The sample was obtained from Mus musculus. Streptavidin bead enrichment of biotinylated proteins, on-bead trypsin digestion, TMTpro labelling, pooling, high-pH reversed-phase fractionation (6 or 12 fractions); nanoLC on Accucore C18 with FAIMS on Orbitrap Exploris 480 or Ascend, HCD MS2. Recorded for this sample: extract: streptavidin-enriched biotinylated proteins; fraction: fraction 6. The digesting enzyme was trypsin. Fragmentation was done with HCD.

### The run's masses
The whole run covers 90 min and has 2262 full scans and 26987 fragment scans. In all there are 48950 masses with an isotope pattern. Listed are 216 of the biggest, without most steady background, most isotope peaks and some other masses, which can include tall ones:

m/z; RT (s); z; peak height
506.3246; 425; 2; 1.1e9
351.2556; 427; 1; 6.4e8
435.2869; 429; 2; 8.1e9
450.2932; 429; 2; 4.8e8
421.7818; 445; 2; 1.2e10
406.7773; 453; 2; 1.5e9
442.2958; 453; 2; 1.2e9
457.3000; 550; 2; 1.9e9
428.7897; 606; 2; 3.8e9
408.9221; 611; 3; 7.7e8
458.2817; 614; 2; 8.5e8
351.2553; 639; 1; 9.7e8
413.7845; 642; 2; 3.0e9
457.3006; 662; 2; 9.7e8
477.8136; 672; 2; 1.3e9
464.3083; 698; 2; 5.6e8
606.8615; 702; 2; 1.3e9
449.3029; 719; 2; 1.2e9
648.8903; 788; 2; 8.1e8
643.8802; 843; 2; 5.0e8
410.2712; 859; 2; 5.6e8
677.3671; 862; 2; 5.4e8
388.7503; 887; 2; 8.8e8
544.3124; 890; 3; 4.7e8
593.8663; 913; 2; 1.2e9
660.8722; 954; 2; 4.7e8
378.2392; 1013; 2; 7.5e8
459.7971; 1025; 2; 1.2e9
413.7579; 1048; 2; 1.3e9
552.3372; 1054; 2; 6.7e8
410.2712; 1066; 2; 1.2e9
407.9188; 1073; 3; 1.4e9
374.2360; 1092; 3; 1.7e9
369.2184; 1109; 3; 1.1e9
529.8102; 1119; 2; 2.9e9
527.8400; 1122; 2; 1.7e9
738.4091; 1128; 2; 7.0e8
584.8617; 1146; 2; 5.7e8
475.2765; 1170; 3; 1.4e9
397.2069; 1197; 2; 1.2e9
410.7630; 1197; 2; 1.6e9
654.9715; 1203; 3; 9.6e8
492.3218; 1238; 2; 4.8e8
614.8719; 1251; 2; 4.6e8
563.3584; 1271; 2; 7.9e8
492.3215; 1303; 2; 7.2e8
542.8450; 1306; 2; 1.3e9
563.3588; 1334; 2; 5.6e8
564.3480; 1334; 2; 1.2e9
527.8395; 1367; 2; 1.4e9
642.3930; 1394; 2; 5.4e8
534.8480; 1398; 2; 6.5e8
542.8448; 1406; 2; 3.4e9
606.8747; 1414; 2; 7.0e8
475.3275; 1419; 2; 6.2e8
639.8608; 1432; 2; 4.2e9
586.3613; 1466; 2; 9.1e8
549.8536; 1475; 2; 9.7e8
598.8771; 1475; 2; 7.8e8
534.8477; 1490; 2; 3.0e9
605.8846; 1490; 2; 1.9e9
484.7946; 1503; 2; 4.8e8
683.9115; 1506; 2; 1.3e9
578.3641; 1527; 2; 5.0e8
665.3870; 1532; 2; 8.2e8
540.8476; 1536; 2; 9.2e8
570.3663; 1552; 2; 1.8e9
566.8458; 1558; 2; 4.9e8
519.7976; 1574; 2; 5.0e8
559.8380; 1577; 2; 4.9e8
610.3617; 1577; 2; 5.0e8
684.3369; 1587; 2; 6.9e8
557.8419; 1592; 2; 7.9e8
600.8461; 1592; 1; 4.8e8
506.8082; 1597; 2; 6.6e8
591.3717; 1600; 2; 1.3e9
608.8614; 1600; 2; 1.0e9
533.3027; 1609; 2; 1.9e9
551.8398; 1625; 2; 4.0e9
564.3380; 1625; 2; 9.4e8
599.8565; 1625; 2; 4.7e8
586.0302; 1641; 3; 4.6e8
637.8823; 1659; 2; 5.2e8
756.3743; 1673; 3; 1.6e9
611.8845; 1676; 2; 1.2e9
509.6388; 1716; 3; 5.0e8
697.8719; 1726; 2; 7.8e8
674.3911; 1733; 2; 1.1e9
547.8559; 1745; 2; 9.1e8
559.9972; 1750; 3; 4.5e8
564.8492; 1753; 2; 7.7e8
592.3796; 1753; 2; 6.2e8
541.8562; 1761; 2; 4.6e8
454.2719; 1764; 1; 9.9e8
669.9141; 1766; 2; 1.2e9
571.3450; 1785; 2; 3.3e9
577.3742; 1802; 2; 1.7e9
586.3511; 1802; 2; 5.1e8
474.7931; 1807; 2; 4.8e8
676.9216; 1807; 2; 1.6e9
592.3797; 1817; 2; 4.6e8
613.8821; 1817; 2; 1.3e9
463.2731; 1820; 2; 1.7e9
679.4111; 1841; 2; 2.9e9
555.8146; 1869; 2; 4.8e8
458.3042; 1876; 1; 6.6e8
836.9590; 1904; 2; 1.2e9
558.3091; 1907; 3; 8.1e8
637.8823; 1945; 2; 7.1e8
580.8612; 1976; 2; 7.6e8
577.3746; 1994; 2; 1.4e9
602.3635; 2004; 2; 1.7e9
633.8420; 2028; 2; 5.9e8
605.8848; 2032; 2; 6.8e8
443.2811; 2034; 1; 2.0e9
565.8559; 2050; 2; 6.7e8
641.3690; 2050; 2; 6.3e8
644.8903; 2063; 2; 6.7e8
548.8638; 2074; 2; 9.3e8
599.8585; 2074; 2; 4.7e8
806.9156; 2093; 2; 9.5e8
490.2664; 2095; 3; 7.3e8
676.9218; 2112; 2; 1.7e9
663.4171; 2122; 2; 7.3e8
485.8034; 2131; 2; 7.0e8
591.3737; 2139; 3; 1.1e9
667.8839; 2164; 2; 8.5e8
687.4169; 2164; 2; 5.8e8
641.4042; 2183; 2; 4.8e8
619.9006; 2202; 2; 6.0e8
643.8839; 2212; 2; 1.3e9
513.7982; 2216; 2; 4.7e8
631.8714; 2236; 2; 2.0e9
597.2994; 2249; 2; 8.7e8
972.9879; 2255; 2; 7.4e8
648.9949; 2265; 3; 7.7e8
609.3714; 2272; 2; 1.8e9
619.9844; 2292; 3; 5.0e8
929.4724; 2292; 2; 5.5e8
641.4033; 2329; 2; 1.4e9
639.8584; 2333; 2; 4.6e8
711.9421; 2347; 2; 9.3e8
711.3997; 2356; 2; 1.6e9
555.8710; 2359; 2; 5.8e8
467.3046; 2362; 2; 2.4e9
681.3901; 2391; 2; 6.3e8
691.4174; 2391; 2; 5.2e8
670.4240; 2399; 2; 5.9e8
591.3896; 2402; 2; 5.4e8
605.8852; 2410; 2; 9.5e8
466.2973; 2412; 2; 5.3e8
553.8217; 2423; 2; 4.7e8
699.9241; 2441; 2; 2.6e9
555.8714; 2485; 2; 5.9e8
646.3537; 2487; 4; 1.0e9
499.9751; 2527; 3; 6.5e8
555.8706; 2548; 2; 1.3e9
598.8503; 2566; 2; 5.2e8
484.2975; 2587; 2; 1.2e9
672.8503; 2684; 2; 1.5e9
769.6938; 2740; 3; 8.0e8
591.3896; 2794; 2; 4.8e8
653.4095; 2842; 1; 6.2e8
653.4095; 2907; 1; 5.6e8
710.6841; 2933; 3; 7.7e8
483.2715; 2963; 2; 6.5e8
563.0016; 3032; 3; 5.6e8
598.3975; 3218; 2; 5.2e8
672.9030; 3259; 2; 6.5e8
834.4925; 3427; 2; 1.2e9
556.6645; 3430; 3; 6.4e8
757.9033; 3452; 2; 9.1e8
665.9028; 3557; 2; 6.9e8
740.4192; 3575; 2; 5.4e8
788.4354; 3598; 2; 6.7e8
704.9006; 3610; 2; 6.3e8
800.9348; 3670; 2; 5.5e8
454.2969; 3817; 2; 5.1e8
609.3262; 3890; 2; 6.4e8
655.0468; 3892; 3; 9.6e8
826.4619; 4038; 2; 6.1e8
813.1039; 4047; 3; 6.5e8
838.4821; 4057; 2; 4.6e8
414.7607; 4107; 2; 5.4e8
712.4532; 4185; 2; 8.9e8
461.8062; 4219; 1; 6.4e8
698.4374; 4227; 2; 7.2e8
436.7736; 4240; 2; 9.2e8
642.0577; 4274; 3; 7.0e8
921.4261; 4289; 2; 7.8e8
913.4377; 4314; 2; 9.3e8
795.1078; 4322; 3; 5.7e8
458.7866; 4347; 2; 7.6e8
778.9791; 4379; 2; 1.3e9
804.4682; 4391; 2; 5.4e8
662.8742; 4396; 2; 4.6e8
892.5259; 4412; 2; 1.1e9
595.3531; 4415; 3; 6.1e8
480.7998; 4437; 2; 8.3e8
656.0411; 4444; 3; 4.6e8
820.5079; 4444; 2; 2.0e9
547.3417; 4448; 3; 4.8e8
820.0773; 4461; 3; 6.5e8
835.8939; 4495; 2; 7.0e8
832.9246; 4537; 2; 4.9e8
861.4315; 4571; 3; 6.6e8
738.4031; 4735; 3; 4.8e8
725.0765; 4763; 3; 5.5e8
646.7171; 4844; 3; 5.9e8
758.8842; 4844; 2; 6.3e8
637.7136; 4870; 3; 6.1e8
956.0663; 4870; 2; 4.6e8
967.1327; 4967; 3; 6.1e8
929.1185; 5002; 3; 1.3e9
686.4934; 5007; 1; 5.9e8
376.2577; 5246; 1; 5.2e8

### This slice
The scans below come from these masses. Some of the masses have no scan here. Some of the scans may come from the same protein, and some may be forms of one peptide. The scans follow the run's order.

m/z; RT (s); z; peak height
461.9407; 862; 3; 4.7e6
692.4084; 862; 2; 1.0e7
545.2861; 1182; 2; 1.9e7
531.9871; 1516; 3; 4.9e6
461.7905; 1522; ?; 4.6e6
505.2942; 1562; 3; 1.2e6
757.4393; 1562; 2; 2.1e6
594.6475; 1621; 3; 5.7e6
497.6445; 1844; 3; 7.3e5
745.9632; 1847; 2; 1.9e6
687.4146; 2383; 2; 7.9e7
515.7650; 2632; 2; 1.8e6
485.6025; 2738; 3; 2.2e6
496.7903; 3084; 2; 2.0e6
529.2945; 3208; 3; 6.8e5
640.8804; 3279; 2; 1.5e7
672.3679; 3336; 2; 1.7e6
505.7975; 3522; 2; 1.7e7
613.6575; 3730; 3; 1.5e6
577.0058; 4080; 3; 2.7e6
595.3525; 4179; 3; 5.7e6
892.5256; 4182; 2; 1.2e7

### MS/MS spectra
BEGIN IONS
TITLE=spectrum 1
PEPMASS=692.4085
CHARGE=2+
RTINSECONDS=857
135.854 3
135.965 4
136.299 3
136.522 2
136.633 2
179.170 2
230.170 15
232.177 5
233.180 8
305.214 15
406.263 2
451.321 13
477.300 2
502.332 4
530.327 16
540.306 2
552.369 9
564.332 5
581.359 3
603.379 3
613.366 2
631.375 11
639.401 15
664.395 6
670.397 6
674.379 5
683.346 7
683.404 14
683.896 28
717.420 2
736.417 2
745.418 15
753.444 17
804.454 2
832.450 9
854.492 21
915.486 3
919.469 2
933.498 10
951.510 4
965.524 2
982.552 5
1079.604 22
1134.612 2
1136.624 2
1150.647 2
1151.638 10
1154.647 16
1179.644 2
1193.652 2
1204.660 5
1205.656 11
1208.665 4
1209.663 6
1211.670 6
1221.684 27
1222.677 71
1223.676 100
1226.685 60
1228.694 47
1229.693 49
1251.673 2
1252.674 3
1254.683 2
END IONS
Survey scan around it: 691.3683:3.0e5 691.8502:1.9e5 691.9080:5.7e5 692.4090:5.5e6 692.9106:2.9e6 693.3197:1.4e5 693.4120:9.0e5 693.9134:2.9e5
Marked peaks:
451.321  y1 +K[TMTpro]
552.369  y2 +T
639.401  y3 +S
753.444  y4 +N
854.492  y5 +T
982.552  y6 +Q
530.327  b2 +[TMTpro]-PQ
631.375  b3 +T
745.418  b4 +N
832.450  b5 +S
933.498  b6 +T
736.417  y4-NH3
965.524  y6-NH3
613.366  b3-H2O
915.486  b6-H2O
502.332  a2
603.379  a3
717.420  a4
804.454  a5
683.404  precursor-H2O++
683.896  precursor-NH3++
305.214  whole tag
Proposed sequence: [TMTpro]-PQTNSTK[TMTpro]
How sure: high
Other contenders: none found
Source protein: Calcium/calmodulin-dependent protein kinase type II subunit beta (Camk2b, P28652)

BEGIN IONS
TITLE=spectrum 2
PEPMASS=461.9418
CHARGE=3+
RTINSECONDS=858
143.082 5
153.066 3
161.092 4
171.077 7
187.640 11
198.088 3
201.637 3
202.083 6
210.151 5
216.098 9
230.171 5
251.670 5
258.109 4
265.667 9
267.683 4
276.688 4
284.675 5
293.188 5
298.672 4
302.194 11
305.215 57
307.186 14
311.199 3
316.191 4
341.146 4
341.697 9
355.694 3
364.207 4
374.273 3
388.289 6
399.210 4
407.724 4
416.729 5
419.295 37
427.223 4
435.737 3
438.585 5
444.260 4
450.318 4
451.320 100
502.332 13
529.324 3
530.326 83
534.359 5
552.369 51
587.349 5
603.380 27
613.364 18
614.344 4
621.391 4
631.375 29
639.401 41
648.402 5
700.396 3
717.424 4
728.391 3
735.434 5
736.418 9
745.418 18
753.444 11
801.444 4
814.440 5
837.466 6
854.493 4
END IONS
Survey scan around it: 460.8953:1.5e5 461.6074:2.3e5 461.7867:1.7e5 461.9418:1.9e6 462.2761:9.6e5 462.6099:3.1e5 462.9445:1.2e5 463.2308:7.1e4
Same neutral mass as scan 1, in a different charge state and at about the same time. Shared peaks include that scan's b2, b3, b4, y1, y2, y3, y4 and y5.
Marked peaks:
451.320  y1 +K[TMTpro]
552.369  y2 +T
276.688  y2++
639.401  y3 +S
753.444  y4 +N
854.493  y5 +T
530.326  b2 +[TMTpro]-PQ
631.375  b3 +T
745.418  b4 +N
534.359  y2-H2O
267.683  y2-H2O++
621.391  y3-H2O
311.199  y3-H2O++
735.434  y4-H2O
736.418  y4-NH3
837.466  y5-NH3
613.364  b3-H2O
614.344  b3-NH3
728.391  b4-NH3
814.440  b5-H2O
374.273  a1
502.332  a2
603.380  a3
717.424  a4
198.088  int(TN-H2O)
202.083  int(NS)
216.098  int(TN)
305.215  whole tag
Proposed sequence: [TMTpro]-PQTNSTK[TMTpro]
How sure: high
Other contenders: none found
Source protein: Calcium/calmodulin-dependent protein kinase type II subunit beta (Camk2b, P28652)

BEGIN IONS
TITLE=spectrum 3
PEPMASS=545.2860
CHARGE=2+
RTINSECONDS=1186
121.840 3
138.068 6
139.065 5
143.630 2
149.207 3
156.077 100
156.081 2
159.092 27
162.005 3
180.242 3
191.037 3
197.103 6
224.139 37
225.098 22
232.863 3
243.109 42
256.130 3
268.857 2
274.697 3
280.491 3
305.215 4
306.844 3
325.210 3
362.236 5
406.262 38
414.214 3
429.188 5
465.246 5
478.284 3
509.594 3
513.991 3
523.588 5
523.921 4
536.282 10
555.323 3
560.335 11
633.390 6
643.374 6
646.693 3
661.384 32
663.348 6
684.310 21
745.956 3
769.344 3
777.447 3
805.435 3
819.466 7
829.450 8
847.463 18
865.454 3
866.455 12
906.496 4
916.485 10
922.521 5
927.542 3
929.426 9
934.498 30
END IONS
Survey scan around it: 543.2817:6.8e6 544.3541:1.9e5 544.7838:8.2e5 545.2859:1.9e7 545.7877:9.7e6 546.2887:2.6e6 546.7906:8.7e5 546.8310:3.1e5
Marked peaks:
156.077  y1 +H
243.109  y2 +S
429.188  y3 +W
684.310  y6 +PGT
406.262  b1 +[TMTpro]-T
560.335  b3 +PG
661.384  b4 +T
847.463  b5 +W
934.498  b6 +S
138.068  y1-H2O
225.098  y2-H2O
643.374  b4-H2O
829.450  b5-H2O
916.485  b6-H2O
633.390  a4
819.466  a5
906.496  a6
536.282  precursor-H2O++
256.130  int(PGT)
159.092  Imm-W
305.215  whole tag
Proposed sequence: [TMTpro]-TPGTWSH
How sure: fairly high
Other contenders: none found
Source protein: Aspartate aminotransferase, cytoplasmic (Got1, P05201)

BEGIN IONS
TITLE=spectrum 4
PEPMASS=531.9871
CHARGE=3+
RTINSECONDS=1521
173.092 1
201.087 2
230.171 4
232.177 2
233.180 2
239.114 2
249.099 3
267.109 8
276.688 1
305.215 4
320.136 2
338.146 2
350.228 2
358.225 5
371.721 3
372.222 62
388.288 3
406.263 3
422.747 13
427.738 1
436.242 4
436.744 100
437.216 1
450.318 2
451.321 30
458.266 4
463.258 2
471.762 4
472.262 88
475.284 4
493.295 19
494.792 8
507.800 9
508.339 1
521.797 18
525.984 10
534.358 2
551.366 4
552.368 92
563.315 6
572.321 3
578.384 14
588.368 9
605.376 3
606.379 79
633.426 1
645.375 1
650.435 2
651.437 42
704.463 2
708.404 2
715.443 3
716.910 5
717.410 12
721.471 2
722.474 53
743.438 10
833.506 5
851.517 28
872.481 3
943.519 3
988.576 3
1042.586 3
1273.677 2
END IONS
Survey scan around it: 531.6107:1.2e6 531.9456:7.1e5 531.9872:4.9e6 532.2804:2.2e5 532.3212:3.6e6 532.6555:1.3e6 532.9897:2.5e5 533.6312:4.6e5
Marked peaks:
451.321  y1 +K[TMTpro]
552.368  y2 +T
276.688  y2++
651.437  y3 +V
722.474  y4 +A
851.517  y5 +E
988.576  y6 +H
494.792  y6++
406.263  b1 +[TMTpro]-T
493.295  b2 +S
606.379  b3 +I
743.438  b4 +H
372.222  b4++
872.481  b5 +E
436.744  b5++
943.519  b6 +A
472.262  b6++
1042.586  b7 +V
521.797  b7++
572.321  b8++ +T
534.358  y2-H2O
633.426  y3-H2O
704.463  y4-H2O
833.506  y5-H2O
475.284  b2-H2O
588.368  b3-H2O
427.738  b5-H2O++
463.258  b6-H2O++
563.315  b8-H2O++
578.384  a3
715.443  a4
525.984  precursor-H2O+++
173.092  int(EA-CO)
201.087  int(EA)
239.114  int(HE-CO)
249.099  int(HE-H2O)
267.109  int(HE)
320.136  int(HEA-H2O)
338.146  int(HEA)
437.216  int(HEAV)
305.215  whole tag
Proposed sequence: [TMTpro]-TSIHEAVTK[TMTpro]
How sure: high
Other contenders: none found
Source protein: Aspartate aminotransferase, cytoplasmic (Got1, P05201)

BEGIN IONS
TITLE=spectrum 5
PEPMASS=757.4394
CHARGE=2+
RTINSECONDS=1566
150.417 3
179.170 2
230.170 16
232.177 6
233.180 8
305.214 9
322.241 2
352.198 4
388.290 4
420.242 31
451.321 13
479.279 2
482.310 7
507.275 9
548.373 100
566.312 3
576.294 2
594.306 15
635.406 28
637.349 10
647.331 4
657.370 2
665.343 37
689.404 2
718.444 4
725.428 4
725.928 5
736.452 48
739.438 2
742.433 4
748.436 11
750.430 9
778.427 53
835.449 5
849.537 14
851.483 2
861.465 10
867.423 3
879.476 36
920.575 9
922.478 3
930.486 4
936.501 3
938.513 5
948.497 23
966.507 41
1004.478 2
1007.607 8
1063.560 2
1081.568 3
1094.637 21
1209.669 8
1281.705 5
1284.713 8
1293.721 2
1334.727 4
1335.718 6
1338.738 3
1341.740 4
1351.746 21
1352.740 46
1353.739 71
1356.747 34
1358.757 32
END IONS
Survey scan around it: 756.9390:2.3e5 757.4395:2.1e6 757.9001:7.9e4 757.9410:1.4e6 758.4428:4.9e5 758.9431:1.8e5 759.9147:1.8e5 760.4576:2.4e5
Marked peaks:
451.321  y1 +K[TMTpro]
548.373  y2 +P
635.406  y3 +S
736.452  y4 +T
849.537  y5 +I
920.575  y6 +A
1007.607  y7 +S
1094.637  y8 +S
420.242  b1 +[TMTpro]-N[Deamidated]
507.275  b2 +S
594.306  b3 +S
665.343  b4 +A
778.427  b5 +I
879.476  b6 +T
966.507  b7 +S
1063.560  b8 +P
718.444  y4-H2O
576.294  b3-H2O
647.331  b4-H2O
861.465  b6-H2O
948.497  b7-H2O
479.279  a2
566.312  a3
637.349  a4
750.430  a5
851.483  a6
938.513  a7
748.436  precursor-H2O++
305.214  whole tag
Proposed sequence: [TMTpro]-N[Deamidated]SSAITSPK[TMTpro]
How sure: high
Other contenders: none found
Source protein: Calcium/calmodulin-dependent protein kinase type II subunit beta (Camk2b, P28652)

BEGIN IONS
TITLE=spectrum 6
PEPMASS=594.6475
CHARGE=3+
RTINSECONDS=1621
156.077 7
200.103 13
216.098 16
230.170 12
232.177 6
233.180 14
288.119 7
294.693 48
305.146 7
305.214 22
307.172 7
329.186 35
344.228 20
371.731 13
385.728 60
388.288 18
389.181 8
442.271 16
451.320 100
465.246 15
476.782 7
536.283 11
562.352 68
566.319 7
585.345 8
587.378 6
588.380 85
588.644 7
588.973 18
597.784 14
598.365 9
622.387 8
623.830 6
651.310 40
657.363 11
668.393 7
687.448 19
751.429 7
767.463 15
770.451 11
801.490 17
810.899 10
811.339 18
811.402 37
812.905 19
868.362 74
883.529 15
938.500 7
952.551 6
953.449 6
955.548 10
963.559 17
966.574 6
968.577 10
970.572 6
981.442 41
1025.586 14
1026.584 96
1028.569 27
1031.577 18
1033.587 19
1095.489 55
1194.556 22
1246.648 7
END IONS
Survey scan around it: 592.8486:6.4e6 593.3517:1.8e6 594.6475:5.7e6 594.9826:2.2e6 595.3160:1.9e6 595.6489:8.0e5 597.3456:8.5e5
Marked peaks:
451.320  y1 +K[TMTpro]
588.380  y2 +H
294.693  y2++
687.448  y3 +V
344.228  y3++
801.490  y4 +N
566.319  y7++ +C[Carbamidomethyl]GL
1246.648  y8 +D
623.830  y8++
465.246  b1 +[TMTpro]-C[Carbamidomethyl]
536.283  b2 +A
651.310  b3 +D
811.339  b4 +C[Carbamidomethyl]
868.362  b5 +G
981.442  b6 +L
1095.489  b7 +N
1194.556  b8 +V
953.449  a6
588.644  precursor-H2O+++
588.973  precursor-NH3+++
305.214  whole tag
Proposed sequence: [TMTpro]-C[Carbamidomethyl]ADC[Carbamidomethyl]GLNVHK[TMTpro]
How sure: high
Other contenders: none found
Source protein: N-chimaerin (Chn1, Q91V57)

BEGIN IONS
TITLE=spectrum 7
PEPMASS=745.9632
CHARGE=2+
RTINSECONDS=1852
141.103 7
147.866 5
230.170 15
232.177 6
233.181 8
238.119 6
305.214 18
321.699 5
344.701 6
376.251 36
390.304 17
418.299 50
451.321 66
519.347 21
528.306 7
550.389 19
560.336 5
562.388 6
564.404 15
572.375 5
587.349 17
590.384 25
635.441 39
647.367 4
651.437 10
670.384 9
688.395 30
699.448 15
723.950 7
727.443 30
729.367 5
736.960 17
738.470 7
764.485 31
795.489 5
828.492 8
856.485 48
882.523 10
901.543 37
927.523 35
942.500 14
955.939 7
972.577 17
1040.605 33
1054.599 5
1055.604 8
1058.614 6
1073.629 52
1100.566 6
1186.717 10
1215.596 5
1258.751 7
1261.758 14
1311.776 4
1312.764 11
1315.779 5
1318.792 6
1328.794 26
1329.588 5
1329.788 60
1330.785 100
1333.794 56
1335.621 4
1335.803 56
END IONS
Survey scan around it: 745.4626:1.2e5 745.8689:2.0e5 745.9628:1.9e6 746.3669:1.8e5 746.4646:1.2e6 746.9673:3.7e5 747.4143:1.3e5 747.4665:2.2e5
Marked peaks:
451.321  y1 +K[TMTpro]
564.404  y2 +L
635.441  y3 +A
764.485  y4 +E
901.543  y5 +H
972.577  y6 +A
1073.629  y7 +T
418.299  b1 +[TMTpro]-I
519.347  b2 +T
590.384  b3 +A
727.443  b4 +H
856.485  b5 +E
927.523  b6 +A
1040.605  b7 +L
572.375  b3-H2O
390.304  a1
562.388  a3
699.448  a4
828.492  a5
736.960  precursor-H2O++
305.214  whole tag
Proposed sequence: [TMTpro]-ITAHEALK[TMTpro]
How sure: high
Other contenders: none found
Source protein: Calcium/calmodulin-dependent protein kinase type II subunit beta (Camk2b, P28652)

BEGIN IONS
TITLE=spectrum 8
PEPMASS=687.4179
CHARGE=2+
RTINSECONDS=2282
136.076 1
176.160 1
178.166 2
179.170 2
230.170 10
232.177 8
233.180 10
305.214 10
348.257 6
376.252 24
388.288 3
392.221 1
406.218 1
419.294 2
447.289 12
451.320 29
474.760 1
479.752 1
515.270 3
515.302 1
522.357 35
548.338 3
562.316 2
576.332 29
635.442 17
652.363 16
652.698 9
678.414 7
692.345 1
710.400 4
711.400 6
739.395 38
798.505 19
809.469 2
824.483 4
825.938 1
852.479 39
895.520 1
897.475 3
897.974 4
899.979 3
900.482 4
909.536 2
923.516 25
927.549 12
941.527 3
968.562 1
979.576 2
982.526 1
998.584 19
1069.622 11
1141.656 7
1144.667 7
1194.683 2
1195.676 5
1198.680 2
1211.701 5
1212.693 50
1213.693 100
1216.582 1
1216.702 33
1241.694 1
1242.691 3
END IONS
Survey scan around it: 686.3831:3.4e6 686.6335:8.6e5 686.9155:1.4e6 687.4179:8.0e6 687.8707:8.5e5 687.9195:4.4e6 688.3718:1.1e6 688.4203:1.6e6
Marked peaks:
451.320  y1 +K[TMTpro]
522.357  y2 +A
635.442  y3 +I
798.505  y4 +Y
927.549  y5 +E
998.584  y6 +A
376.252  b1 +[TMTpro]-A
447.289  b2 +A
576.332  b3 +E
739.395  b4 +Y
852.479  b5 +I
923.516  b6 +A
909.536  y5-H2O
348.257  a1
419.294  a2
548.338  a3
711.400  a4
824.483  a5
895.520  a6
678.414  precursor-H2O++
136.076  Imm-Y
305.214  whole tag
Proposed sequence: [TMTpro]-AAEYIAK[TMTpro]
How sure: high
Other contenders: none found
Source protein: N-chimaerin (Chn1, Q91V57)

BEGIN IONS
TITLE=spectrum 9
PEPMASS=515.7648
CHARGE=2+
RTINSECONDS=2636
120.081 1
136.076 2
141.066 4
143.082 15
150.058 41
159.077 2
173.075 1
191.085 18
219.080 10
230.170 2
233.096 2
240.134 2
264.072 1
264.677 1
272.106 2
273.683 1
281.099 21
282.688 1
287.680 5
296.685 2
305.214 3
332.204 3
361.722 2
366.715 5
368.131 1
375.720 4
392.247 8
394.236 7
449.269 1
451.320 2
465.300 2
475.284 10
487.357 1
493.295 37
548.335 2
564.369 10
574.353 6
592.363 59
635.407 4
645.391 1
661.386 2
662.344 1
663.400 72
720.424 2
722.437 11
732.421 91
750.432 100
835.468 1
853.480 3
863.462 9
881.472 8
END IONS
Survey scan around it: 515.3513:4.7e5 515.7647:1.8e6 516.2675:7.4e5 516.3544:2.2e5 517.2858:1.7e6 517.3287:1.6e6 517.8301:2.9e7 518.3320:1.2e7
Marked peaks:
150.058  y1 +M
281.099  y2 +M
368.131  y3 +S
392.247  b1 +[TMTpro]-S
493.295  b2 +T
592.363  b3 +V
663.400  b4 +A
750.432  b5 +S
881.472  b6 +M
475.284  b2-H2O
574.353  b3-H2O
645.391  b4-H2O
732.421  b5-H2O
863.462  b6-H2O
465.300  a2
564.369  a3
635.407  a4
722.437  a5
853.480  a6
141.066  int(AS-H2O)
159.077  int(AS)
191.085  int(SM-CO)
219.080  int(SM)
305.214  whole tag
Proposed sequence: [TMTpro]-STVASMM
How sure: high
Other contenders: none found
Source protein: Calcium/calmodulin-dependent protein kinase type II subunit beta (Camk2b, P28652) (or a close relative)

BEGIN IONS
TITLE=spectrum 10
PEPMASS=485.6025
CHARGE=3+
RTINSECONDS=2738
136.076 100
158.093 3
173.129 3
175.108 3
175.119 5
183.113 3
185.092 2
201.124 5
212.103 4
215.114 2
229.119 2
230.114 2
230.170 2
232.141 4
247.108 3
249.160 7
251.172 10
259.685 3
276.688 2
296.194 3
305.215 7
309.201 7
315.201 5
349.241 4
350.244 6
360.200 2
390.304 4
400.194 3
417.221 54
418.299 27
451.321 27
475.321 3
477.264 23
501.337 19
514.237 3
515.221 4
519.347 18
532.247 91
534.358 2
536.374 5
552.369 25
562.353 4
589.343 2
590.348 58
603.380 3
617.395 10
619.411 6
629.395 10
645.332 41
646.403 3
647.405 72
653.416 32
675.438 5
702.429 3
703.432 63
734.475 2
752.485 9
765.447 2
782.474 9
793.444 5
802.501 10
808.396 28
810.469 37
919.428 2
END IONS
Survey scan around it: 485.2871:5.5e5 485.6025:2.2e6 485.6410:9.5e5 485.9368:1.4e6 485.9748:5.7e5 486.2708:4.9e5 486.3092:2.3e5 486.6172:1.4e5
Marked peaks:
175.119  y1 +R
232.141  y2 +G
360.200  y3 +Q
417.221  y4 +G
532.247  y5 +D
645.332  y6 +I
808.396  y7 +Y
418.299  b1 +[TMTpro]-L
519.347  b2 +T
647.405  b3 +Q
810.469  b4 +Y
158.093  y1-NH3
215.114  y2-NH3
400.194  y4-NH3
514.237  y5-H2O
515.221  y5-NH3
919.428  y8-NH3
501.337  b2-H2O
629.395  b3-H2O
793.444  b4-NH3
390.304  a1
619.411  a3
782.474  a4
201.124  int(ID-CO)
212.103  int(TQ-H2O)
229.119  int(ID)
230.114  int(TQ)
136.076  Imm-Y
305.215  whole tag
Proposed sequence: [TMTpro]-LTQYIDGQGR
How sure: high
Other contenders: none found
Source protein: Calcium/calmodulin-dependent protein kinase type II subunit beta (Camk2b, P28652) (or a close relative)

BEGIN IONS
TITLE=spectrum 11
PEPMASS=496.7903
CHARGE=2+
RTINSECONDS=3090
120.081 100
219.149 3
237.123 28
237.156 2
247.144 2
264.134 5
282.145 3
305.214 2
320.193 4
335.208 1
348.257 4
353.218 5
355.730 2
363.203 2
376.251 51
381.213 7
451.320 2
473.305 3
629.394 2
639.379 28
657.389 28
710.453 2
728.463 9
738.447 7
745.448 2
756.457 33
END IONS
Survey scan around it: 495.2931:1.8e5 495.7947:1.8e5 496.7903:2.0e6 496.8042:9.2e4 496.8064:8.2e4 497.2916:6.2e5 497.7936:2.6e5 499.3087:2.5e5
Marked peaks:
237.123  y2 +FA
376.251  b1 +[TMTpro]-A
473.305  b2 +P
657.389  b4 +PS
756.457  b5 +V
639.379  b4-H2O
738.447  b5-H2O
348.257  a1
629.394  a4
728.463  a5
219.149  int(VF-CO)
247.144  int(VF)
264.134  int(PPS-H2O)
282.145  int(PPS)
381.213  int(PPSV)
120.081  Imm-F
305.214  whole tag
Proposed sequence: [TMTpro]-APPSVFA
How sure: fairly high
Other contenders: none found
Source protein: Aspartate aminotransferase, cytoplasmic (Got1, P05201)

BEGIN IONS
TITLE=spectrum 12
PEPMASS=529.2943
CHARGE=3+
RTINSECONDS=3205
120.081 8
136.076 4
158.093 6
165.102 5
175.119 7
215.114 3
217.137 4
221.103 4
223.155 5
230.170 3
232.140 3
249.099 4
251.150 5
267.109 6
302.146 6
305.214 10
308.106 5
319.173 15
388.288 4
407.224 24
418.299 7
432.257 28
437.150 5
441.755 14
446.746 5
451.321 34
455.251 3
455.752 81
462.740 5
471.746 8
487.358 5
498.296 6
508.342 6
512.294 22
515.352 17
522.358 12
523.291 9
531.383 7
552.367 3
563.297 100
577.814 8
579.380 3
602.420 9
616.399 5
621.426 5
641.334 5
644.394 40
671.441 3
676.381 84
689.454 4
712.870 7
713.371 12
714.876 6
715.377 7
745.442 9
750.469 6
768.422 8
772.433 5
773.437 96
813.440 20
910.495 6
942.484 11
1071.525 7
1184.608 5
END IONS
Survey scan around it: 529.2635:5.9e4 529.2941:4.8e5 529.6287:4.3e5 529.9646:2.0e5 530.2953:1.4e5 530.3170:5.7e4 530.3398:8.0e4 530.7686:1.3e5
Marked peaks:
175.119  y1 +R
232.140  y2 +G
319.173  y3 +S
432.257  y4 +I
563.297  y5 +M
676.381  y6 +L
813.440  y7 +H
407.224  y7++
942.484  y8 +E
471.746  y8++
1071.525  y9 +E
1184.608  y10 +L
515.352  b2 +[TMTpro]-PL
644.394  b3 +E
773.437  b4 +E
910.495  b5 +H
455.752  b5++
512.294  b6++ +L
577.814  b7++ +M
158.093  y1-NH3
215.114  y2-NH3
302.146  y3-NH3
462.740  y8-H2O++
446.746  b5-H2O++
487.358  a2
616.399  a3
745.442  a4
523.291  precursor-H2O+++
223.155  int(HL-CO)
249.099  int(EH-H2O)
251.150  int(HL)
267.109  int(EH)
305.214  whole tag
Proposed sequence: [TMTpro]-PLEEHLMISGR
How sure: high
Other contenders: none found
Source protein: Rho GTPase-activating protein 44 (Arhgap44, Q5SSM3)

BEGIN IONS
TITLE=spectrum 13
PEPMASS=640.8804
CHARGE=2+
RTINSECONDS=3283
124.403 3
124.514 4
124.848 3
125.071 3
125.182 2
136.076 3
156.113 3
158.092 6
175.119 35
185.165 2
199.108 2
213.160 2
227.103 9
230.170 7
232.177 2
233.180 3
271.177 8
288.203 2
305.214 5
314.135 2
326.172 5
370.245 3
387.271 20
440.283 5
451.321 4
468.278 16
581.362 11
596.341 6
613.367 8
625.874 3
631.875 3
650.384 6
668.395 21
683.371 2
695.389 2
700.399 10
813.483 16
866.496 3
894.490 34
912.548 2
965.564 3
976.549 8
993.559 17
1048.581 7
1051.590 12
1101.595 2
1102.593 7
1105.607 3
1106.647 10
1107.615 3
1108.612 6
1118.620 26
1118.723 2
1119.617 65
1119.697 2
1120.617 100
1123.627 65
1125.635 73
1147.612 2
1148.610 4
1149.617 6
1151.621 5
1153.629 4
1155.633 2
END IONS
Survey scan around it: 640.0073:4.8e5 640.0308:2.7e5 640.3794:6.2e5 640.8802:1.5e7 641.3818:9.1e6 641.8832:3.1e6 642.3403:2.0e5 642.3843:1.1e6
Marked peaks:
175.119  y1 +R
288.203  y2 +L
387.271  y3 +V
613.367  y5 +PE
700.399  y6 +S
813.483  y7 +L
468.278  b1 +[TMTpro]-Y
581.362  b2 +L
668.395  b3 +S
894.490  b5 +PE
993.559  b6 +V
1106.647  b7 +L
158.092  y1-NH3
271.177  y2-NH3
370.245  y3-NH3
596.341  y5-NH3
683.371  y6-NH3
650.384  b3-H2O
440.283  a1
866.496  a5
965.564  a6
631.875  precursor-H2O++
314.135  int(SPE)
326.172  int(PEV)
136.076  Imm-Y
305.214  whole tag
Proposed sequence: [TMTpro]-YLSPEVLR
How sure: high
Other contenders: none found
Source protein: Calcium/calmodulin-dependent protein kinase type II subunit beta (Camk2b, P28652) (or a close relative)

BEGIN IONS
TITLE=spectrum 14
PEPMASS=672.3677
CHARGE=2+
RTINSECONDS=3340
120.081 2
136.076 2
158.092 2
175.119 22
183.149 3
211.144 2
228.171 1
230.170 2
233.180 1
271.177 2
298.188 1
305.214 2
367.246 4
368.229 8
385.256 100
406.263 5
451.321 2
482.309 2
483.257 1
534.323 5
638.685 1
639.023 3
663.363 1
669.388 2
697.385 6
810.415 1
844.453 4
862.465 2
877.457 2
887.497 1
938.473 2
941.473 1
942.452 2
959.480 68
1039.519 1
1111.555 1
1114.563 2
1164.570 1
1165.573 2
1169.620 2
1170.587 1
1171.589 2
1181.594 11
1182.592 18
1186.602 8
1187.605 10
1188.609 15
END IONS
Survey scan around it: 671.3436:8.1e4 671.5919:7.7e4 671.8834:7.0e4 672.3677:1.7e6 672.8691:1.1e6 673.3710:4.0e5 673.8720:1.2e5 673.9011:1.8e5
Marked peaks:
175.119  y1 +R
385.256  y3 +PL
810.415  y6 +YFD
938.473  y7 +Q
406.263  b1 +[TMTpro]-T
534.323  b2 +Q
697.385  b3 +Y
844.453  b4 +F
959.480  b5 +D
1169.620  b7 +PL
158.092  y1-NH3
271.177  y2-NH3
367.246  y3-H2O
368.229  y3-NH3
483.257  y4-NH3
941.473  b5-H2O
942.452  b5-NH3
669.388  a3
663.363  precursor-H2O++
183.149  int(PL-CO)
211.144  int(PL)
120.081  Imm-F
136.076  Imm-Y
305.214  whole tag
Proposed sequence: [TMTpro]-TQYFDPLR
How sure: high
Other contenders: none found
Source protein: Potassium voltage-gated channel subfamily A member 4 (Kcna4, Q61423)

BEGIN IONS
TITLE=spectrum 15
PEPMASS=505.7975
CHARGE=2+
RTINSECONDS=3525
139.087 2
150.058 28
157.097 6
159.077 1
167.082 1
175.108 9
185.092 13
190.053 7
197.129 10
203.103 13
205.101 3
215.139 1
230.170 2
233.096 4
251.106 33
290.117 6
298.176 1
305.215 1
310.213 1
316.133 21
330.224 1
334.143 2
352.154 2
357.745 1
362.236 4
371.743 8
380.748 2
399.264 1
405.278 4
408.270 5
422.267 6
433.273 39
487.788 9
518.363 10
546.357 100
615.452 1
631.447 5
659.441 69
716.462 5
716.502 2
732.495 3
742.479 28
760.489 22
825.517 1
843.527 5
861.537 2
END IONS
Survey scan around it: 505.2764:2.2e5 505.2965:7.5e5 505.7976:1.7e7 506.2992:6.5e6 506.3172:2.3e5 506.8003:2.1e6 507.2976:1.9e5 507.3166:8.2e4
Marked peaks:
150.058  y1 +M
251.106  y2 +T
352.154  y3 +T
362.236  b1 +[TMTpro]-G
433.273  b2 +A
546.357  b3 +I
659.441  b4 +L
760.489  b5 +T
861.537  b6 +T
233.096  y2-H2O
334.143  y3-H2O
742.479  b5-H2O
843.527  b6-H2O
405.278  a2
518.363  a3
631.447  a4
732.495  a5
175.108  int(TT-CO)
185.092  int(TT-H2O)
197.129  int(LT-H2O)
203.103  int(TT)
215.139  int(LT)
305.215  whole tag
Proposed sequence: [TMTpro]-GAILTTM
How sure: high
Other contenders: none found
Source protein: Calcium/calmodulin-dependent protein kinase type II subunit beta (Camk2b, P28652) (or a close relative)

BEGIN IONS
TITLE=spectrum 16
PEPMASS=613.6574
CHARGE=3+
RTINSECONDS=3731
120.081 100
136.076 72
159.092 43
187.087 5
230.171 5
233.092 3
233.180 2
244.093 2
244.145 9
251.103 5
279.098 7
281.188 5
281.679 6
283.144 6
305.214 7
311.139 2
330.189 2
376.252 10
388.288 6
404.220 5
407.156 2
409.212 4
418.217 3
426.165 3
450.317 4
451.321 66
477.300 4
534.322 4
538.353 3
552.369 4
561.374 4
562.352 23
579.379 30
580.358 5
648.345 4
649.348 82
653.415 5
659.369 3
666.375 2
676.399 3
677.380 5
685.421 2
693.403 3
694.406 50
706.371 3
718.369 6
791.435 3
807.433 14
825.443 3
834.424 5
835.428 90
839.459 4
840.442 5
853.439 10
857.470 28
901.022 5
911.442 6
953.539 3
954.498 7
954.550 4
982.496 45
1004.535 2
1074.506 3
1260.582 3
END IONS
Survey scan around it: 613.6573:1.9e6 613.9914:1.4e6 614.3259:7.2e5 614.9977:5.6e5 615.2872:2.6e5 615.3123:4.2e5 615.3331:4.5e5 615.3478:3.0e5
Marked peaks:
451.321  y1 +K[TMTpro]
579.379  y2 +Q
694.406  y3 +D
857.470  y4 +Y
1004.535  y5 +F
376.252  b1 +[TMTpro]-A
477.300  b2 +T
534.322  b3 +G
649.348  b4 +D
835.428  b5 +W
982.496  b6 +F
1260.582  b8 +YD
562.352  y2-NH3
281.679  y2-NH3++
676.399  y3-H2O
677.380  y3-NH3
839.459  y4-H2O
840.442  y4-NH3
807.433  a5
954.498  a6
244.093  int(DQ)
251.103  int(YD-CO)
279.098  int(YD)
283.144  int(FY-CO)
311.139  int(FY)
407.156  int(YDQ)
426.165  int(FYD)
120.081  Imm-F
136.076  Imm-Y
159.092  Imm-W
305.214  whole tag
Proposed sequence: [TMTpro]-ATGDWFYDQK[TMTpro]
How sure: high
Other contenders: none found
Source protein: Synaptotagmin-like protein 4 (Sytl4, Q9R0Q1)

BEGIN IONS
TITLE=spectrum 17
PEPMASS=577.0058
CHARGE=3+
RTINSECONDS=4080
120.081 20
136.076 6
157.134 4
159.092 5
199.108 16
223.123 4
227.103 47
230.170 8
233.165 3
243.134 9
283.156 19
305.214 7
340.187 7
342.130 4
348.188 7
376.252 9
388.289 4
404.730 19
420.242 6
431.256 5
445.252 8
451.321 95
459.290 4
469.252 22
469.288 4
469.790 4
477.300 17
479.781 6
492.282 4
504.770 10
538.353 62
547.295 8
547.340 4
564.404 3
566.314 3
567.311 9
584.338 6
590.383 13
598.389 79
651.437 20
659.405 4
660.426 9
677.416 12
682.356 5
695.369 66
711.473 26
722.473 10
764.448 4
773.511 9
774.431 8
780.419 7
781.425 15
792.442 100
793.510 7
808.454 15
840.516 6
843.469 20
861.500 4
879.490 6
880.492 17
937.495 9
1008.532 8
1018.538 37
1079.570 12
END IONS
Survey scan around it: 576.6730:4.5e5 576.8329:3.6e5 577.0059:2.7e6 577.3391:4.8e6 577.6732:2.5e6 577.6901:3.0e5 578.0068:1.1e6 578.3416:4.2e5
Marked peaks:
451.321  y1 +K[TMTpro]
598.389  y2 +F
711.473  y3 +L
840.516  y4 +E
469.288  y5++ +P
376.252  b1 +[TMTpro]-A
477.300  b2 +T
590.383  b3 +L
677.416  b4 +S
792.442  b5 +D
1018.538  b7 +PE
459.290  b2-H2O
659.405  b4-H2O
774.431  b5-H2O
764.448  a5
199.108  int(PE-CO)
227.103  int(PE)
243.134  int(EL)
340.187  int(PEL)
342.130  int(DPE)
120.081  Imm-F
305.214  whole tag
469.790  y5++ isotope
Proposed sequence: [TMTpro]-ATLSDPELFK[TMTpro]
How sure: high
Other contenders: none found
Source protein: Aspartate aminotransferase, cytoplasmic (Got1, P05201)

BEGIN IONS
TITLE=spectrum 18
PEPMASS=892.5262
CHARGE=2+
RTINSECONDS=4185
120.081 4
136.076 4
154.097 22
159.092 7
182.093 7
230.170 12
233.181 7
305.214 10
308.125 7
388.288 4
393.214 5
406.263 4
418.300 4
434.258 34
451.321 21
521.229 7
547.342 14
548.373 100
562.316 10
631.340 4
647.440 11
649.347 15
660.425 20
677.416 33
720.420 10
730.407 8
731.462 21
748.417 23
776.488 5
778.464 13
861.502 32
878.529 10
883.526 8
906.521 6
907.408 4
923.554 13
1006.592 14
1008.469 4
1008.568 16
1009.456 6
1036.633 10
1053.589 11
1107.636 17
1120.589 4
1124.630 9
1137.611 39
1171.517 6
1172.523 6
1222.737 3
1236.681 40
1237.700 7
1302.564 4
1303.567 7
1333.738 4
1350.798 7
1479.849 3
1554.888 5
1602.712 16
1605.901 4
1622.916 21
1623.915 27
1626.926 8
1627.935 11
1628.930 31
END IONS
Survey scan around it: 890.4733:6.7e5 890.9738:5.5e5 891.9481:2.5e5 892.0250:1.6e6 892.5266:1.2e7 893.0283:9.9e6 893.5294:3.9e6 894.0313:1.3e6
Marked peaks:
451.321  y1 +K[TMTpro]
548.373  y2 +P
647.440  y3 +V
776.488  y4 +E
923.554  y5 +F
1036.633  y6 +L
1222.737  y8 +SV
1350.798  y9 +Q
434.258  b1 +[TMTpro]-E
562.316  b2 +Q
649.347  b3 +S
748.417  b4 +V
861.502  b5 +L
1008.568  b6 +F
1137.611  b7 +E
1236.681  b8 +V
1333.738  b9 +P
906.521  y5-NH3
631.340  b3-H2O
730.407  b4-H2O
1120.589  b7-NH3
406.263  a1
720.420  a4
883.526  precursor-H2O++
120.081  Imm-F
305.214  whole tag
Proposed sequence: [TMTpro]-EQSVLFEVPK[TMTpro]
How sure: high
Other contenders: none found
Source protein: Synaptotagmin-like protein 4 (Sytl4, Q9R0Q1)

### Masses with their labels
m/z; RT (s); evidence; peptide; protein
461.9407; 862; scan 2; [TMTpro]-PQTNSTK[TMTpro]; Camk2b
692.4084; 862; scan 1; [TMTpro]-PQTNSTK[TMTpro]; Camk2b
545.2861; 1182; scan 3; [TMTpro]-TPGTWSH; Got1
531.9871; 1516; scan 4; [TMTpro]-TSIHEAVTK[TMTpro]; Got1
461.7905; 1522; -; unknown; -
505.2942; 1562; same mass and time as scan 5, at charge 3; [TMTpro]-N[Deamidated]SSAITSPK[TMTpro]; Camk2b
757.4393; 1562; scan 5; [TMTpro]-N[Deamidated]SSAITSPK[TMTpro]; Camk2b
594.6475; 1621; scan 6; [TMTpro]-C[Carbamidomethyl]ADC[Carbamidomethyl]GLNVHK[TMTpro]; Chn1
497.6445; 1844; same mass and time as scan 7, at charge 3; [TMTpro]-ITAHEALK[TMTpro]; Camk2b
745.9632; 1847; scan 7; [TMTpro]-ITAHEALK[TMTpro]; Camk2b
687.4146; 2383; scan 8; [TMTpro]-AAEYIAK[TMTpro]; Chn1
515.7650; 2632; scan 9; [TMTpro]-STVASMM; Camk2b (or a close relative)
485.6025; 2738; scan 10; [TMTpro]-LTQYIDGQGR; Camk2b (or a close relative)
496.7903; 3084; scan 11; [TMTpro]-APPSVFA; Got1
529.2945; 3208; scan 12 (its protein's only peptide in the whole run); [TMTpro]-PLEEHLMISGR; Arhgap44 (rests on one peptide)
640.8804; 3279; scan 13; [TMTpro]-YLSPEVLR; Camk2b (or a close relative)
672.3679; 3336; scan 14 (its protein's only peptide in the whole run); [TMTpro]-TQYFDPLR; Kcna4 (rests on one peptide)
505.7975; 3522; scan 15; [TMTpro]-GAILTTM; Camk2b (or a close relative)
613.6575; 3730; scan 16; [TMTpro]-ATGDWFYDQK[TMTpro]; Sytl4
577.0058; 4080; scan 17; [TMTpro]-ATLSDPELFK[TMTpro]; Got1
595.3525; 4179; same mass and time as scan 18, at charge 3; [TMTpro]-EQSVLFEVPK[TMTpro]; Sytl4
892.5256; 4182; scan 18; [TMTpro]-EQSVLFEVPK[TMTpro]; Sytl4

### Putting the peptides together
- Scans 1, 2, 5, 7, 9, 10, 13 and 15: 7 peptides of Calcium/calmodulin-dependent protein kinase type II subunit beta (Camk2b, P28652). These scans cover residues 180-187, 261-268, 276-282, 302-308, 354-369 and 498-507 of its 542 residues. 4 of the peptides could also come from a close relative.
- Scans 3, 4, 11 and 17: 4 peptides of Aspartate aminotransferase, cytoplasmic (Got1, P05201). These scans cover residues 2-8, 309-318, 347-353 and 403-411 of its 413 residues.
- Scans 6 and 8: 2 peptides of N-chimaerin (Chn1, Q91V57). These scans cover residues 130-136 and 236-245 of its 459 residues.
- Scans 16 and 18: 2 peptides of Synaptotagmin-like protein 4 (Sytl4, Q9R0Q1). These scans cover residues 114-123 and 179-188 of its 673 residues.